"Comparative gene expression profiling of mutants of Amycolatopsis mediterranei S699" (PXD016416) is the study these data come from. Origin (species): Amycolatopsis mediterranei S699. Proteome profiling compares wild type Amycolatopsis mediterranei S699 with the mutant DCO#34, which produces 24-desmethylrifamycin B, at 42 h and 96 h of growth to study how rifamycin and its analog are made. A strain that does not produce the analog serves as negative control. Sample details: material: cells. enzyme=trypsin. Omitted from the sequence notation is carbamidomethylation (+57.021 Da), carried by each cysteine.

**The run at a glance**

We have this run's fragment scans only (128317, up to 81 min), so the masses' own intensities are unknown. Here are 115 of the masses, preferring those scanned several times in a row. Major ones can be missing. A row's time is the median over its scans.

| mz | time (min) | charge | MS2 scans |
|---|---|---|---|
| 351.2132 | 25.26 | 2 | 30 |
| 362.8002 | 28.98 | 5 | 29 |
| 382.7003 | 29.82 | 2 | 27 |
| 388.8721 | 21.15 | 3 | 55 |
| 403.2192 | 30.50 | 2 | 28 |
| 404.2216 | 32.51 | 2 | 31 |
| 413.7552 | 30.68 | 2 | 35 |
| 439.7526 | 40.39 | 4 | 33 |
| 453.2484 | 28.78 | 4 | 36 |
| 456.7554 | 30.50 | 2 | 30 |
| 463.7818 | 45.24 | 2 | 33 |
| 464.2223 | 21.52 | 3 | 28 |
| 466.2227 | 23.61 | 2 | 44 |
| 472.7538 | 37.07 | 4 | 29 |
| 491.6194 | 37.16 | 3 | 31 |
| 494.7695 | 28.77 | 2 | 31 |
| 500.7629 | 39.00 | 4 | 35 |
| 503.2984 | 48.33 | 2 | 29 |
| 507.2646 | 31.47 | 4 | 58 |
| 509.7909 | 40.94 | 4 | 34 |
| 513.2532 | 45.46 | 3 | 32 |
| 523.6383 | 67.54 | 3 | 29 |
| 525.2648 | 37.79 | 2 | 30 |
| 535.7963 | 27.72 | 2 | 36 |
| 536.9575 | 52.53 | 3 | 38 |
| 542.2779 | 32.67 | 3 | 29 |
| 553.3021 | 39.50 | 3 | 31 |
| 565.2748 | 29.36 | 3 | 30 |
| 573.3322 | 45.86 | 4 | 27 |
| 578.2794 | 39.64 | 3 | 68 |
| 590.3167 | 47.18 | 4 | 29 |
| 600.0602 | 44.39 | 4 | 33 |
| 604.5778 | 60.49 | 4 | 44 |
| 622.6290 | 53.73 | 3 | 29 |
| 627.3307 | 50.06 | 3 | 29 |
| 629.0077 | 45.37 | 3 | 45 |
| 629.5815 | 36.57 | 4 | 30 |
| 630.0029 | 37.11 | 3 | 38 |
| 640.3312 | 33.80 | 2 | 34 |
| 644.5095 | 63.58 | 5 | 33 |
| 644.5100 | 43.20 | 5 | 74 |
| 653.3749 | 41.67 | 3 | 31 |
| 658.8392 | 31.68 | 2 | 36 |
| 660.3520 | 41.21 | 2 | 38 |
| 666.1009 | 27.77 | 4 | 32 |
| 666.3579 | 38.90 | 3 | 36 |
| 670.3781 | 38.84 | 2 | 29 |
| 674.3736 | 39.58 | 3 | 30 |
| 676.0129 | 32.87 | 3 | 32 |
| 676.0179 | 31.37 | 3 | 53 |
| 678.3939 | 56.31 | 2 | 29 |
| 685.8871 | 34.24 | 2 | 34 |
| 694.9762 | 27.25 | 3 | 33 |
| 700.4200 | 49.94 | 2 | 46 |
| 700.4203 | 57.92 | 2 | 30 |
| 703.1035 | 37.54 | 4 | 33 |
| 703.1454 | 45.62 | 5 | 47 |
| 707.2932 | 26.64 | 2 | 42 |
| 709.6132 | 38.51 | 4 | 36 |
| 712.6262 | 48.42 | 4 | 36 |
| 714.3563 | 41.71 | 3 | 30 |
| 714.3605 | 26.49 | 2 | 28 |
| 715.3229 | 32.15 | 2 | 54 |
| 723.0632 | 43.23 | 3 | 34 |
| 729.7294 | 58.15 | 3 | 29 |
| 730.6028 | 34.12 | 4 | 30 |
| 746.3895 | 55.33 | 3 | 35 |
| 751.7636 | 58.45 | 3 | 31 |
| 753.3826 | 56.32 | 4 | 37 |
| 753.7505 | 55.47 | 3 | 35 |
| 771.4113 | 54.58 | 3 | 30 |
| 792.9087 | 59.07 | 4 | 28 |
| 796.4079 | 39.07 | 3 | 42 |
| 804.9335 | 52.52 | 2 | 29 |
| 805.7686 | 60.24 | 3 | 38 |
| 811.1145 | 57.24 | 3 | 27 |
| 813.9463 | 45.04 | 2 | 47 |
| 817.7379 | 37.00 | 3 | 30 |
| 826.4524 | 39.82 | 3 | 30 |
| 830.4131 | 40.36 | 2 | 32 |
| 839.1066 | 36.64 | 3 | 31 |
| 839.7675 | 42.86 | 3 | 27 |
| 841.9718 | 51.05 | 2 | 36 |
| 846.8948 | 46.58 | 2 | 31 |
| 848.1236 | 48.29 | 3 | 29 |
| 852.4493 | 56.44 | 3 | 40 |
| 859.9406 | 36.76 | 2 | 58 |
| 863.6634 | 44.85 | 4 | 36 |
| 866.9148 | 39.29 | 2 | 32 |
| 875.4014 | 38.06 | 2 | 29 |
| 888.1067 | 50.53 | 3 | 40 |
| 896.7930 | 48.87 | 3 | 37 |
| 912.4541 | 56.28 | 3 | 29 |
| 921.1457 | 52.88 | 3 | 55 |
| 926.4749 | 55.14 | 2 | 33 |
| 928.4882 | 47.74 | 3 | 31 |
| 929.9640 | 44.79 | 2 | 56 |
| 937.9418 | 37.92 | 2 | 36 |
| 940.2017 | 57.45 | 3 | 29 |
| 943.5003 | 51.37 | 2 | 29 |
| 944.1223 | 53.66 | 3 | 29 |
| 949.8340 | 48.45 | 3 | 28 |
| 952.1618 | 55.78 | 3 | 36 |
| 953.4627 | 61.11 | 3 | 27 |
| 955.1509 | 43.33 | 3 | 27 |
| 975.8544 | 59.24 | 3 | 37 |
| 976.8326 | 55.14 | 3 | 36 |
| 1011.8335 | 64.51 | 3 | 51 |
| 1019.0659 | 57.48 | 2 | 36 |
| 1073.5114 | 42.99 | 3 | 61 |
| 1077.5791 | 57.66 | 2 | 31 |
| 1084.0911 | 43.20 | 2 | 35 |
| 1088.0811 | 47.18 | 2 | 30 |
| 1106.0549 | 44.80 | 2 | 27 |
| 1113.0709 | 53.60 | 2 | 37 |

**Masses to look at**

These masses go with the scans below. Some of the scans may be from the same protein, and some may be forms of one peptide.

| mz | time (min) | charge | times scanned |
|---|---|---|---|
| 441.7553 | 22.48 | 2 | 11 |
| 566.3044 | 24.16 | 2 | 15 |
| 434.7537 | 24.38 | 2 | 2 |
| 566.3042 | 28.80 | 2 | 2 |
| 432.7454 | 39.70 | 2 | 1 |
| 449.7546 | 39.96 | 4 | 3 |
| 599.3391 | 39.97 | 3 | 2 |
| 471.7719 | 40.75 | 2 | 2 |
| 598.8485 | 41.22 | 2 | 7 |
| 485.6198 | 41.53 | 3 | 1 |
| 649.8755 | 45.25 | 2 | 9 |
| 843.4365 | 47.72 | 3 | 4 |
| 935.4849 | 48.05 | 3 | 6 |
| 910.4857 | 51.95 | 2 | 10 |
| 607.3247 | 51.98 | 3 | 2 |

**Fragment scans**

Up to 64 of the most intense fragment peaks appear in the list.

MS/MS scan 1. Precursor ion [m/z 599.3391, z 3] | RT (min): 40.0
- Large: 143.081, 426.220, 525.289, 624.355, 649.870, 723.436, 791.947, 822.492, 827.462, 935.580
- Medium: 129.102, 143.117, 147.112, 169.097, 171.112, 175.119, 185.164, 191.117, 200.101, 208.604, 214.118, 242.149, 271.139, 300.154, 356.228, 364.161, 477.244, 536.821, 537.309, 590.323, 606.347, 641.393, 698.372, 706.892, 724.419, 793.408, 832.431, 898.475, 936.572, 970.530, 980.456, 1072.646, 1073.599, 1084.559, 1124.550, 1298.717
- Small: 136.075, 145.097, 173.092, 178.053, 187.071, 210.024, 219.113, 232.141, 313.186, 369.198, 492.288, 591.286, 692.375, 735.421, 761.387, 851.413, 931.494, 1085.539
Leading candidate: AAAGLNPEHLVVVVGHGR
Match confidence: 99%
Ions assigned: 143.08 b2+; 143.12 GL-CO internal; 171.11 GL internal; 175.12 y1+; 200.10 AAG internal; 214.12 b3+; 232.14 y2+; 242.15 AGL internal; 271.14 b4+; 313.19 AAGL internal; 364.16 PEH internal; 369.20 y3+; 426.22 y4+; 477.24 PEHL internal; 525.29 y5+; 536.82 y10++; 624.36 y6+; 649.87 y12++; 698.37 y13-NH3++; 706.89 y13++; 791.95 y15++; 822.49 y8+; 827.46 y16++; 935.58 y9+; 1072.65 y10+

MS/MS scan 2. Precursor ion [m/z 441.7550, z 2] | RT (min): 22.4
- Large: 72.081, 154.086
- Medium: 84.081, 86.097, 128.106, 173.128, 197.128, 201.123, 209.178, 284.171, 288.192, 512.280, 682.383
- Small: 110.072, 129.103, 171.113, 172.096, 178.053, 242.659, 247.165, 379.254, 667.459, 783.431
Leading candidate: VTGIVEHK
Match confidence: 99%
Ions assigned: 72.08 imm. V; 84.08 imm. K-NH3; 86.10 imm. L/I; 110.07 imm. H; 129.10 y1-H2O+; 171.11 GI internal; 173.13 a2+; 201.12 b2+; 284.17 y2+; 512.28 y4+; 682.38 y6+; 783.43 y7+

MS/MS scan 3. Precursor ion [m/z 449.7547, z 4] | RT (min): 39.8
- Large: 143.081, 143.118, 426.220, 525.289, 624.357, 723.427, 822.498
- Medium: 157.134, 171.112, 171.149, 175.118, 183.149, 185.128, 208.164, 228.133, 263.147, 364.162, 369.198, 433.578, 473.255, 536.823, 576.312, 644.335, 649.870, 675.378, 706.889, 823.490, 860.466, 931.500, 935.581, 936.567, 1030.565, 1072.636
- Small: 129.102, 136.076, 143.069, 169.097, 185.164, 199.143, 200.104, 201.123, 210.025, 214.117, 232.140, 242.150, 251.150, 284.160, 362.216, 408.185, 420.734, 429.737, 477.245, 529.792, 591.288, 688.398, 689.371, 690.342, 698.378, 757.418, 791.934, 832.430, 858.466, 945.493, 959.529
Same neutral mass as scan 1, at another charge and at about the same time. The peaks in common include that scan's y5+, y6+, y8+, y9+, y10+, y10++, y12++ and y13++.
Leading candidate: AAAGLNPEHLVVVVGHGR
Match confidence: 99%
Ions assigned: 143.08 b2+; 143.12 GL-CO internal; 171.11 GL internal; 171.15 VV-CO internal; 175.12 y1+; 199.14 VV internal; 200.10 AAG internal; 214.12 b3+; 228.13 LN internal; 232.14 y2+; 242.15 AGL internal; 251.15 HL internal; 263.15 y5++; 362.22 y7++; 364.16 PEH internal; 369.20 y3+; 426.22 y4+; 433.58 y12+++; 477.25 PEHL internal; 525.29 y5+; 536.82 y10++; 576.31 PEHLV internal; 624.36 y6+; 649.87 y12++; 675.38 PEHLVV internal; 698.38 y13-NH3++; 706.89 y13++; 723.43 y7+; 822.50 y8+; 935.58 y9+; 1072.64 y10+

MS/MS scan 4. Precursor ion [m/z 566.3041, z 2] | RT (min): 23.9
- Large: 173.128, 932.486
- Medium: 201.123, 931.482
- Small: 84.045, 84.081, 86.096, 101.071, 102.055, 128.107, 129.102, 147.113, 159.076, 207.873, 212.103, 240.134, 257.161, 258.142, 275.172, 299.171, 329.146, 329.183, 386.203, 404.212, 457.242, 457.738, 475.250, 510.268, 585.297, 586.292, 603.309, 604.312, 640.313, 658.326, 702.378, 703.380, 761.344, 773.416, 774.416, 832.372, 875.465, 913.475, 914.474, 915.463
Leading candidate: TVGTAVQAEQK
Match confidence: 99%
Ions assigned: 84.05 imm. E-H2O; 84.08 imm. K-NH3; 101.07 imm. Q; 102.06 imm. E; 129.10 y1-H2O+; 147.11 y1+; 159.08 GT internal; 173.13 a2+; 201.12 b2+; 240.13 b3-H2O+; 257.16 y2-H2O+; 258.14 b3+; 275.17 y2+; 299.17 AVQ internal; 329.15 QAE internal; 329.18 VGTA internal; 386.20 y3-H2O+; 404.21 y3+; 457.24 y4-H2O+; 475.25 y4+; 585.30 y5-H2O+; 603.31 y5+; 702.38 y6+; 773.42 y7+; 913.48 y9-H2O+; 931.48 y9+

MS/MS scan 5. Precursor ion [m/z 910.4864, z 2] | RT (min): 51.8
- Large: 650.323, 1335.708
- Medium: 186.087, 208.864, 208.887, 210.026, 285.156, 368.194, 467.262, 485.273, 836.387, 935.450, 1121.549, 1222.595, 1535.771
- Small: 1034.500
Leading candidate: NAVTVLTSVVADPTGYGR
Match confidence: 90%
Ions assigned: 186.09 b2+; 285.16 b3+; 368.19 b4-H2O+; 467.26 b5-H2O+; 485.27 b5+; 650.32 y6+; 836.39 y8+; 935.45 y9+; 1121.55 y11+; 1222.60 y12+; 1335.71 y13+

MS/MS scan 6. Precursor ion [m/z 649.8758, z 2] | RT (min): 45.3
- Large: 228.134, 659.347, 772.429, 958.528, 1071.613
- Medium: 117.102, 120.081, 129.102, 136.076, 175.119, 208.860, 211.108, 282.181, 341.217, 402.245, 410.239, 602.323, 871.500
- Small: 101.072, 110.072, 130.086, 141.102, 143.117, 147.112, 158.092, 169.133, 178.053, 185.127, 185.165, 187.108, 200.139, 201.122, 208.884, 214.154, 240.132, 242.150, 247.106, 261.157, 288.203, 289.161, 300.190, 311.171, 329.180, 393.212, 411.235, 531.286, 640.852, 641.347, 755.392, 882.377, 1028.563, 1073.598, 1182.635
Leading candidate: VQLSVLGAELNR
Match confidence: 99%
Ions assigned: 101.07 imm. Q; 158.09 y1-NH3+; 175.12 y1+; 187.11 SV internal; 200.14 a2+; 201.12 LS internal; 211.11 b2-NH3+; 214.15 QL-CO internal; 228.13 b2+; 242.15 QL internal; 282.18 LSV-H2O internal; 289.16 y2+; 300.19 LSV internal; 311.17 QLS-H2O internal; 329.18 QLS internal; 341.22 b3+; 402.25 y3+; 410.24 b4-H2O+; 531.29 y4+; 602.32 y5+; 659.35 y6+; 772.43 y7+; 871.50 y8+; 958.53 y9+; 1071.61 y10+; 1182.64 y11-NH3+

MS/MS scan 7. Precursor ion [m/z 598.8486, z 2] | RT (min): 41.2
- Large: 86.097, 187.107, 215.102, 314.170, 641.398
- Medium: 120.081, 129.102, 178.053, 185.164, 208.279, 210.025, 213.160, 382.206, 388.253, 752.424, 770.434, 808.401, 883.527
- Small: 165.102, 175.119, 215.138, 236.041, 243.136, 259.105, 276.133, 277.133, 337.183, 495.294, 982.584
Leading candidate: DVVIEPGVQLK
Match confidence: 99%
Ions assigned: 86.10 imm. L/I; 129.10 y1-H2O+; 185.16 VI-CO internal; 187.11 a2+; 213.16 VI internal; 215.10 b2+; 314.17 b3+; 382.21 PGVQ internal; 388.25 y3+; 495.29 PGVQL internal; 641.40 y6+; 752.42 y7-H2O+; 770.43 y7+; 883.53 y8+; 982.58 y9+

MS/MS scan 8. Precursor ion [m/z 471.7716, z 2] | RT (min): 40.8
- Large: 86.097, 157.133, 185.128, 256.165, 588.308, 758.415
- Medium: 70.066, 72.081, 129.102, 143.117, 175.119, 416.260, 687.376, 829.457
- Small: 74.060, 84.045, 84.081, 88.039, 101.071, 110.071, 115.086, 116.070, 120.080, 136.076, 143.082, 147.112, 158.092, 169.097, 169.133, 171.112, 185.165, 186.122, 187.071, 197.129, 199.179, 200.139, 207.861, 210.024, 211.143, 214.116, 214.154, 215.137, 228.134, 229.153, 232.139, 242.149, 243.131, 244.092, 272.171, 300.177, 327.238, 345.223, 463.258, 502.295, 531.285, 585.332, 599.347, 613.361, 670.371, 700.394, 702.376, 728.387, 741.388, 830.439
Leading candidate: LAAVGDALGR
Match confidence: 99%
Ions assigned: 72.08 imm. V; 86.10 imm. L/I; 88.04 imm. D; 115.09 AA-CO internal; 143.08 AA internal; 143.12 AV-CO internal; 157.13 a2+; 158.09 y1-NH3+; 171.11 AV internal; 175.12 y1+; 185.13 b2+; 187.07 DA internal; 228.13 AVG internal; 232.14 y2+; 242.15 AAV internal; 244.09 GDA internal; 256.17 b3+; 345.22 y3+; 416.26 y4+; 463.26 precursor-NH3++; 531.29 y5+; 588.31 y6+; 687.38 y7+; 741.39 y8-NH3+; 758.42 y8+; 829.46 y9+

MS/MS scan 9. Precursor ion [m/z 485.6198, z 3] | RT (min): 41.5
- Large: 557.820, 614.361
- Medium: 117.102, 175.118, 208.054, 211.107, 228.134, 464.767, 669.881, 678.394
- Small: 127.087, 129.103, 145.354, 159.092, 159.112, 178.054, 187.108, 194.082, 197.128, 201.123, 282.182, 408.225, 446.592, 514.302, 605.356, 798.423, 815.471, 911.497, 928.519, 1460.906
Against scan 6, the neutral mass is about 156.10 Da heavier. Recurring here: that scan's b2+ and y1+. Moved by the same mass: that scan's y7+ to 928.52 (y8+ here).
Leading candidate: VQLSVLGAELNRR
Match confidence: 99%
Ions assigned: 159.11 SV-CO internal; 175.12 y1+; 187.11 SV internal; 201.12 LS internal; 211.11 b2-NH3+; 228.13 b2+; 408.23 y7++; 464.77 y8++; 514.30 y9++; 557.82 y10++; 605.36 y11-H2O++; 614.36 y11++; 669.88 y12-NH3++; 678.39 y12++; 798.42 y7-NH3+; 911.50 y8-NH3+; 928.52 y8+

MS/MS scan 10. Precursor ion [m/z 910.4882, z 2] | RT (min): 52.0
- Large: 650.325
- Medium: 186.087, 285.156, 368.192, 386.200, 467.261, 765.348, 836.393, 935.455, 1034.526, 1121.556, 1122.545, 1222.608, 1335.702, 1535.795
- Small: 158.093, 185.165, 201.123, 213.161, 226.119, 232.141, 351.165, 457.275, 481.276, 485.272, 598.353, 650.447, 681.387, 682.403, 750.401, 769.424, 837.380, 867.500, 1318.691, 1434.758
The same precursor as scan 5 and at about the same time. Recurring here: scan 5's b3+, b5+, y6+, y8+, y9+, y11+, y12+ and y13+.
Leading candidate: NAVTVLTSVVADPTGYGR
Match confidence: 90%
Ions assigned: 158.09 a2+; 185.17 VL-CO internal; 186.09 b2+; 201.12 VT internal; 213.16 VL internal; 232.14 y2+; 285.16 b3+; 368.19 b4-H2O+; 386.20 b4+; 457.28 a5+; 467.26 b5-H2O+; 485.27 b5+; 598.35 b6+; 650.33 y6+; 681.39 b7-H2O+; 765.35 y7+; 836.39 y8+; 867.50 b9-H2O+; 935.46 y9+; 1034.53 y10+; 1121.56 y11+; 1222.61 y12+; 1335.70 y13+; 1434.76 y14+; 1535.80 y15+

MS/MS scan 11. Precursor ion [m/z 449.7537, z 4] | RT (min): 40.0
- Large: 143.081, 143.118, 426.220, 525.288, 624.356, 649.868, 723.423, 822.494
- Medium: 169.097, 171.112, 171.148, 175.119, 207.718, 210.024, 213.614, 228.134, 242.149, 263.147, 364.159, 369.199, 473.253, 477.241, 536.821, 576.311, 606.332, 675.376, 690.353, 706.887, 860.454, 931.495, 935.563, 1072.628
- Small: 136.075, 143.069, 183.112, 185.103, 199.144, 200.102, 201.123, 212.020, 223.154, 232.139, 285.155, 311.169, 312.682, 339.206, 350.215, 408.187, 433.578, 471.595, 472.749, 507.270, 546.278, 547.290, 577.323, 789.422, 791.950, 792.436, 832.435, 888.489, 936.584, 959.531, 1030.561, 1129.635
Same precursor as scan 3 and at about the same time. The peaks in common include scan 3's y6+, y7+, y8+, y10+, y10++, y12++, y12+++ and y13++.
Leading candidate: AAAGLNPEHLVVVVGHGR
Match confidence: 99%
Ions assigned: 143.08 b2+; 143.12 GL-CO internal; 171.11 GL internal; 171.15 VV-CO internal; 175.12 y1+; 185.10 y3++; 199.14 VV internal; 200.10 AAG internal; 213.61 y4++; 228.13 LN internal; 232.14 y2+; 242.15 AGL internal; 263.15 y5++; 285.16 GLN internal; 312.68 y6++; 350.22 HLV internal; 364.16 PEH internal; 369.20 y3+; 426.22 y4+; 433.58 y12+++; 471.60 y13+++; 477.24 PEHL internal; 525.29 y5+; 536.82 y10++; 576.31 PEHLV internal; 624.36 y6+; 649.87 y12++; 675.38 PEHLVV internal; 706.89 y13++; 723.42 y7+; 791.95 y15++; 822.49 y8+; 1072.63 y10+

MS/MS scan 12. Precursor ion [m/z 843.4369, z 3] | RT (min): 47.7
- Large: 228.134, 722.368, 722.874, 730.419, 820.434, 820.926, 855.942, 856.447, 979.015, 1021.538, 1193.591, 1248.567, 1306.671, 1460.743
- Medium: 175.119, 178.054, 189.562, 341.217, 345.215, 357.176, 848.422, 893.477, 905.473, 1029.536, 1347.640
Leading candidate: LGADNTFVAPVHIGDGAYSGAGAVIR
Match confidence: 99%
Ions assigned: 175.12 y1+; 228.13 GAV internal; 341.22 GAVI internal; 357.18 b4+; 722.37 y15++; 722.87 y15++ isotope; 730.42 y8+; 820.43 y17++; 855.94 y18++; 856.45 y18++ isotope; 893.48 y9+; 905.47 y19++; 979.02 y20++; 1021.54 y11+; 1029.54 y21++; 1193.59 y13+; 1306.67 y14+

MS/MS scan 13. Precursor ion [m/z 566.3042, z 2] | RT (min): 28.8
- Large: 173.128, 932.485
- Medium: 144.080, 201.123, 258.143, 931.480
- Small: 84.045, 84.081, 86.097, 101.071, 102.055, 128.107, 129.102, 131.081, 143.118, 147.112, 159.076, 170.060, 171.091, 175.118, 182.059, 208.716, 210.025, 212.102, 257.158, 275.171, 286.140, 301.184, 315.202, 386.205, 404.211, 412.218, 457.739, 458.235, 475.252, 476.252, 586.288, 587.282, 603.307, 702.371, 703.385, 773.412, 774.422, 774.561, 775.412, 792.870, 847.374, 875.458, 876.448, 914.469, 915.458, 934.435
Same precursor as scan 4, but 5 min later. Recurring here: scan 4's y1+, y2+, y3+, y4+, y5+, y6+, y7+ and y9+.
Leading candidate: TVGTAVQAEQK
Match confidence: 99%
Ions assigned: 84.05 imm. E-H2O; 84.08 imm. K-NH3; 101.07 imm. Q; 102.06 imm. E; 129.10 y1-H2O+; 131.08 GT-CO internal; 147.11 y1+; 159.08 GT internal; 173.13 a2+; 201.12 b2+; 257.16 y2-H2O+; 258.14 b3+; 275.17 y2+; 386.21 y3-H2O+; 404.21 y3+; 412.22 b5-H2O+; 475.25 y4+; 603.31 y5+; 702.37 y6+; 773.41 y7+; 931.48 y9+

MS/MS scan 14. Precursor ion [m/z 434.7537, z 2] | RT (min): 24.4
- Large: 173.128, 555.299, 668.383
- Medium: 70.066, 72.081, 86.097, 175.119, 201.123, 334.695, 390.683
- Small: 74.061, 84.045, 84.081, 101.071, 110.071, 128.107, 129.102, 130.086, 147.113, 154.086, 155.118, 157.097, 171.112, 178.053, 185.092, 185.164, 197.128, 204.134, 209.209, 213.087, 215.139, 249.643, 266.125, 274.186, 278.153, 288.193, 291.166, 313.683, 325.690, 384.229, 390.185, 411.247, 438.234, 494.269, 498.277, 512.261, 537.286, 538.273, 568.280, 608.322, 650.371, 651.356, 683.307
Leading candidate: TVIGSHVR
Match confidence: 99%
Ions assigned: 72.08 imm. V; 74.06 a1+; 86.10 imm. L/I; 110.07 imm. H; 171.11 IG internal; 173.13 a2+; 175.12 y1+; 201.12 b2+; 249.64 y4++; 274.19 y2+; 278.15 y5++; 325.69 y6-H2O++; 334.70 y6++; 384.23 y7++; 411.25 y3+; 498.28 y4+; 537.29 y5-H2O+; 538.27 y5-NH3+; 555.30 y5+; 650.37 y6-H2O+; 651.36 y6-NH3+; 668.38 y6+

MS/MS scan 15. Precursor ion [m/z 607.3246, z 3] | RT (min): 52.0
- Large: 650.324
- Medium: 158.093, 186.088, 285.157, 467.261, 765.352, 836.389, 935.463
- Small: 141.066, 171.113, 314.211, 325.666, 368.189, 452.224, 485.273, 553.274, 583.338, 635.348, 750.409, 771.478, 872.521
Same neutral mass as scan 5, in a different charge state and at about the same time. Shared peaks include that scan's b2+, b3+, b5+, y6+, y8+ and y9+.
Leading candidate: NAVTVLTSVVADPTGYGR
Match confidence: 99%
Ions assigned: 158.09 a2+; 171.11 AV internal; 186.09 b2+; 285.16 b3+; 325.67 y6++; 368.19 b4-H2O+; 452.22 y4+; 467.26 b5-H2O+; 485.27 b5+; 553.27 y5+; 650.32 y6+; 765.35 y7+; 836.39 y8+; 935.46 y9+

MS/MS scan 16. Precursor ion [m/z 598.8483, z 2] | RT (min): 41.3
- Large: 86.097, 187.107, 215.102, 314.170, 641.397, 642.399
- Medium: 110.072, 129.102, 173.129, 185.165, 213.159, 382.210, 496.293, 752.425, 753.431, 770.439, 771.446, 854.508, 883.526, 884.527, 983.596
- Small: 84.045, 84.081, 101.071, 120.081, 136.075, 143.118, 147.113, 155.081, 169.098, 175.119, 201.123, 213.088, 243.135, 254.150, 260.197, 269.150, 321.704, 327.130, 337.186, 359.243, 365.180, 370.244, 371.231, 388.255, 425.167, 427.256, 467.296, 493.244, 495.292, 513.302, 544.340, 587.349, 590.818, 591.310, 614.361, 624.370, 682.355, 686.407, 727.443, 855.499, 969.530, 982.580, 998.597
Same precursor as scan 7 and at about the same time. Shared peaks include that scan's b2+, b3+, y3+, y6+, y7+, y8+ and y9+.
Leading candidate: DVVIEPGVQLK
Match confidence: 99%
Ions assigned: 84.05 imm. E-H2O; 84.08 imm. K-NH3; 86.10 imm. L/I; 101.07 imm. Q; 129.10 y1-H2O+; 147.11 y1+; 155.08 PG internal; 185.17 VI-CO internal; 187.11 a2+; 213.16 VI internal; 215.10 b2+; 243.14 IE internal; 254.15 PGV internal; 260.20 y2+; 314.17 b3+; 370.24 y3-H2O+; 371.23 y3-NH3+; 382.21 PGVQ internal; 388.26 y3+; 427.26 b4+; 495.29 PGVQL internal; 544.34 y5+; 624.37 y6-NH3+; 641.40 y6+; 752.43 y7-H2O+; 770.44 y7+; 883.53 y8+; 982.58 y9+

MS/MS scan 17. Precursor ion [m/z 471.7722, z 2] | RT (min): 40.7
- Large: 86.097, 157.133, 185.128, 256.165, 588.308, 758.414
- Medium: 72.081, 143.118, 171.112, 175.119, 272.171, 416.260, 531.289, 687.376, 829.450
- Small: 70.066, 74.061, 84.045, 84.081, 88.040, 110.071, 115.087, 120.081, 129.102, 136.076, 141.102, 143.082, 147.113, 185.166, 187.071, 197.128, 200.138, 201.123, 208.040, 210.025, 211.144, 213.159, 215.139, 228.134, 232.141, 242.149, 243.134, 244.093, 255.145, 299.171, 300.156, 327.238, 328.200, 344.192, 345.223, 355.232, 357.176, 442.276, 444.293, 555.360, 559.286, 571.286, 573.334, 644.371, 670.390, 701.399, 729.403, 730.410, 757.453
Same precursor as scan 8 and at about the same time. The peaks in common include scan 8's y2+, y3+, y4+, y5+, y6+, y7+, y8+ and y9+.
Leading candidate: LAAVGDALGR
Match confidence: 99%
Ions assigned: 72.08 imm. V; 86.10 imm. L/I; 88.04 imm. D; 115.09 AA-CO internal; 143.08 AA internal; 143.12 AV-CO internal; 157.13 a2+; 171.11 AV internal; 175.12 y1+; 185.13 b2+; 187.07 DA internal; 228.13 AVG internal; 232.14 y2+; 242.15 AAV internal; 244.09 GDA internal; 256.17 b3+; 299.17 AAVG internal; 300.16 DAL internal; 327.24 a4+; 328.20 y3-NH3+; 344.19 y7++; 345.22 y3+; 355.23 b4+; 357.18 GDAL internal; 416.26 y4+; 531.29 y5+; 571.29 y6-NH3+; 588.31 y6+; 687.38 y7+; 758.41 y8+; 829.45 y9+

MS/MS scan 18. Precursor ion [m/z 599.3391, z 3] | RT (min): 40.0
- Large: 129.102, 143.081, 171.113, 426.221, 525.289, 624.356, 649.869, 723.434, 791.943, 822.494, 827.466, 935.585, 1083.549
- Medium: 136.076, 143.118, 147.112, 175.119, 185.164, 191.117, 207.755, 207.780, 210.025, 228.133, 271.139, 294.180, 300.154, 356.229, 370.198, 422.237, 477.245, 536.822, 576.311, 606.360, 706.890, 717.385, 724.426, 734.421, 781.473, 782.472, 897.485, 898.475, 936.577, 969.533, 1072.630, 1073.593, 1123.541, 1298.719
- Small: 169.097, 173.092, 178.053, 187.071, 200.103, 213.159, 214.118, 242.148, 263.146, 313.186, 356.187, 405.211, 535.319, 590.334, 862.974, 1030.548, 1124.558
The same precursor as scan 1 and at about the same time. Recurring here: that scan's y8+, y9+, y10+, y10++, y12++, y13++, y15++ and y16++.
Leading candidate: AAAGLNPEHLVVVVGHGR
Match confidence: 99%
Ions assigned: 143.08 b2+; 175.12 y1+; 185.16 LV-CO internal; 200.10 AAG internal; 213.16 LV internal; 214.12 b3+; 228.13 LN internal; 242.15 AGL internal; 263.15 y5++; 271.14 b4+; 313.19 AAGL internal; 426.22 y4+; 477.25 PEHL internal; 525.29 y5+; 536.82 y10++; 576.31 PEHLV internal; 624.36 y6+; 649.87 y12++; 706.89 y13++; 791.94 y15++; 822.49 y8+; 827.47 y16++; 862.97 y17++; 935.59 y9+; 1072.63 y10+; 1298.72 y12+
Probable second peptide in the scan: IGEYQAIQFK (2+, m/z 598.82): 147.11 y1+; 171.11 b2+; 294.18 y2+; 300.15 b3+; 422.24 y3+; 606.36 y5+; 734.42 y6+; 897.49 y7+; 1083.55 y9+

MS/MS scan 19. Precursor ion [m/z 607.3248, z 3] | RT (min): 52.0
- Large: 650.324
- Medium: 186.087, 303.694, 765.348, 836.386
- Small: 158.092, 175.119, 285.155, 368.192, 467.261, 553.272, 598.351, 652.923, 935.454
The same precursor as scan 15 and at about the same time. The peaks in common include that scan's b2+, b3+, y5+, y6+, y7+, y8+ and y9+.
Leading candidate: NAVTVLTSVVADPTGYGR
Match confidence: 99%
Ions assigned: 158.09 a2+; 175.12 y1+; 186.09 b2+; 285.16 b3+; 368.19 b4-H2O+; 467.26 b5-H2O+; 553.27 y5+; 598.35 b6+; 650.32 y6+; 765.35 y7+; 836.39 y8+; 935.45 y9+

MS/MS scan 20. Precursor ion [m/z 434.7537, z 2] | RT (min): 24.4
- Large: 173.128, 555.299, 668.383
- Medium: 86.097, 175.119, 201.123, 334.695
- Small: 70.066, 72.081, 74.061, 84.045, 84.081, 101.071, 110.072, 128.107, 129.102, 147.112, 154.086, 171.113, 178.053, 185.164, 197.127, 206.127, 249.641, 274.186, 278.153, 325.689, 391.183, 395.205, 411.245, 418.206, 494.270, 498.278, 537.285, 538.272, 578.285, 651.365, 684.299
Same precursor as scan 14 and at about the same time. The peaks in common include that scan's y2+, y3+, y4+, y4++, y5+, y5++, y6+ and y6++.
Leading candidate: TVIGSHVR
Match confidence: 99%
Ions assigned: 72.08 imm. V; 74.06 a1+; 86.10 imm. L/I; 110.07 imm. H; 171.11 IG internal; 173.13 a2+; 175.12 y1+; 201.12 b2+; 249.64 y4++; 274.19 y2+; 278.15 y5++; 325.69 y6-H2O++; 334.70 y6++; 395.21 IGSH internal; 411.25 y3+; 498.28 y4+; 537.29 y5-H2O+; 538.27 y5-NH3+; 555.30 y5+; 668.38 y6+

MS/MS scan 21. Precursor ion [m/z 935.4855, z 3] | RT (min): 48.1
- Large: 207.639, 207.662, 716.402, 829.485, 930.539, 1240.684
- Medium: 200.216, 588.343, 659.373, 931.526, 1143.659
Leading candidate: GTTSIGEGSTVGPDSTLTNVTIGAGASVVR
Match confidence: 60%
Competing matches: none of these, probability 40%
Ions assigned: 588.34 y6+; 659.37 y7+; 716.40 y8+; 829.49 y9+; 930.54 y10+; 1143.66 y12+

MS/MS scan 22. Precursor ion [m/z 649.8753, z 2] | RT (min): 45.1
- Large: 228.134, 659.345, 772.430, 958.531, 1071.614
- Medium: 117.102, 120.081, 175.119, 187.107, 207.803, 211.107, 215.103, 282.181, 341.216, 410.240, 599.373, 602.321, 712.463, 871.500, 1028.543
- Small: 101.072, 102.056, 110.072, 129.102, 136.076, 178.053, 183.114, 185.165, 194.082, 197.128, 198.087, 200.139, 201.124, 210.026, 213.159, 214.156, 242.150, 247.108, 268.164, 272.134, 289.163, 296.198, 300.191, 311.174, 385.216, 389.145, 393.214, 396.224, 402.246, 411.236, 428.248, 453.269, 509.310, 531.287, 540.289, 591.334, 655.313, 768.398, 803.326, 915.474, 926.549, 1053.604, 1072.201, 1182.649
The same precursor as scan 6 and at about the same time. The peaks in common include scan 6's y3+, y4+, y5+, y6+, y7+, y8+, y9+ and y10+.
Leading candidate: VQLSVLGAELNR
Match confidence: 99%
Ions assigned: 101.07 imm. Q; 102.06 imm. E; 175.12 y1+; 183.11 LS-H2O internal; 185.17 VL-CO internal; 187.11 SV internal; 200.14 a2+; 201.12 LS internal; 211.11 b2-NH3+; 213.16 VL internal; 214.16 QL-CO internal; 228.13 b2+; 242.15 QL internal; 272.13 y2-NH3+; 282.18 LSV-H2O internal; 289.16 y2+; 300.19 LSV internal; 341.22 b3+; 385.22 y3-NH3+; 402.25 y3+; 410.24 b4-H2O+; 428.25 b4+; 509.31 b5-H2O+; 531.29 y4+; 591.33 y11-H2O++; 602.32 y5+; 659.35 y6+; 772.43 y7+; 871.50 y8+; 958.53 y9+; 1053.60 y10-H2O+; 1071.61 y10+; 1182.65 y11-NH3+

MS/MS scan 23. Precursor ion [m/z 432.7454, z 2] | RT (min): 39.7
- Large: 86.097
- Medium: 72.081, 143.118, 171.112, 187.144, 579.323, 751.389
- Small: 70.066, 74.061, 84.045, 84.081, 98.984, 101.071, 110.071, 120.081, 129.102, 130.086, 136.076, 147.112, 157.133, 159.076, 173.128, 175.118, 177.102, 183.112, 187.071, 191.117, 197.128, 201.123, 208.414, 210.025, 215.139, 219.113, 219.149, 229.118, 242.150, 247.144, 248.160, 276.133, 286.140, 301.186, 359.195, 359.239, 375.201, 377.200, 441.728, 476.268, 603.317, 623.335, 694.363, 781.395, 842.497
Leading candidate: LGAFVETK
Match confidence: 99%
Ions assigned: 72.08 imm. V; 74.06 imm. T; 84.05 imm. E-H2O; 84.08 imm. K-NH3; 86.10 imm. L/I; 120.08 imm. F; 129.10 y1-H2O+; 130.09 y1-NH3+; 143.12 a2+; 147.11 y1+; 171.11 b2+; 191.12 AF-CO internal; 201.12 VE-CO internal; 219.11 AF internal; 219.15 FV-CO internal; 229.12 VE internal; 242.15 b3+; 247.14 FV internal; 248.16 y2+; 276.13 GAF internal; 359.20 y3-H2O+; 375.20 GAFV internal; 377.20 y3+; 476.27 y4+; 623.34 y5+; 694.36 y6+; 751.39 y7+

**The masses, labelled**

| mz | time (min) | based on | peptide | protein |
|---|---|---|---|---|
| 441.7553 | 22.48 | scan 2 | VTGIVEHK | glmU |
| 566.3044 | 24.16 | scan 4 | TVGTAVQAEQK | glmU |
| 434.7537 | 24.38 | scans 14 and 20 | TVIGSHVR | glmU |
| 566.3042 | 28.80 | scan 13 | TVGTAVQAEQK | glmU |
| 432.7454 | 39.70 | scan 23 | LGAFVETK | glmU |
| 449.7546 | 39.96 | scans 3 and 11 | AAAGLNPEHLVVVVGHGR | glmU |
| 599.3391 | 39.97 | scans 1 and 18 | AAAGLNPEHLVVVVGHGR | glmU |
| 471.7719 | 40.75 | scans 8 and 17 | LAAVGDALGR | glmU |
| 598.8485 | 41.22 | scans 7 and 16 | DVVIEPGVQLK | glmU |
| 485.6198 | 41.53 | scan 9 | VQLSVLGAELNRR | glmU |
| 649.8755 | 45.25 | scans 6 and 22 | VQLSVLGAELNR | glmU |
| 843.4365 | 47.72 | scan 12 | LGADNTFVAPVHIGDGAYSGAGAVIR | glmU |
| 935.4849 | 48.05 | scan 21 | GTTSIGEGSTVGPDSTLTNVTIGAGASVVR (uncertain) | glmU, if the peptide is right |
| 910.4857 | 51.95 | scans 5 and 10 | NAVTVLTSVVADPTGYGR | glmU |
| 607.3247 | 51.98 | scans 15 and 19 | NAVTVLTSVVADPTGYGR | glmU |

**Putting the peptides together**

- Scans 1, 2, 3, 4, 5, 6, 7, 8, 9, 10, 11, 12, 13, 14, 15, 16, 17, 18, 19, 20, 22 and 23: 11 peptides of Bifunctional protein GlmU (glmU, A0A9R0P624). These scans cover residues 41-58, 65-85, 133-150, 159-166, 240-252, 281-291, 353-360 and 404-437 of its 490 residues. Scan 21 may belong here too.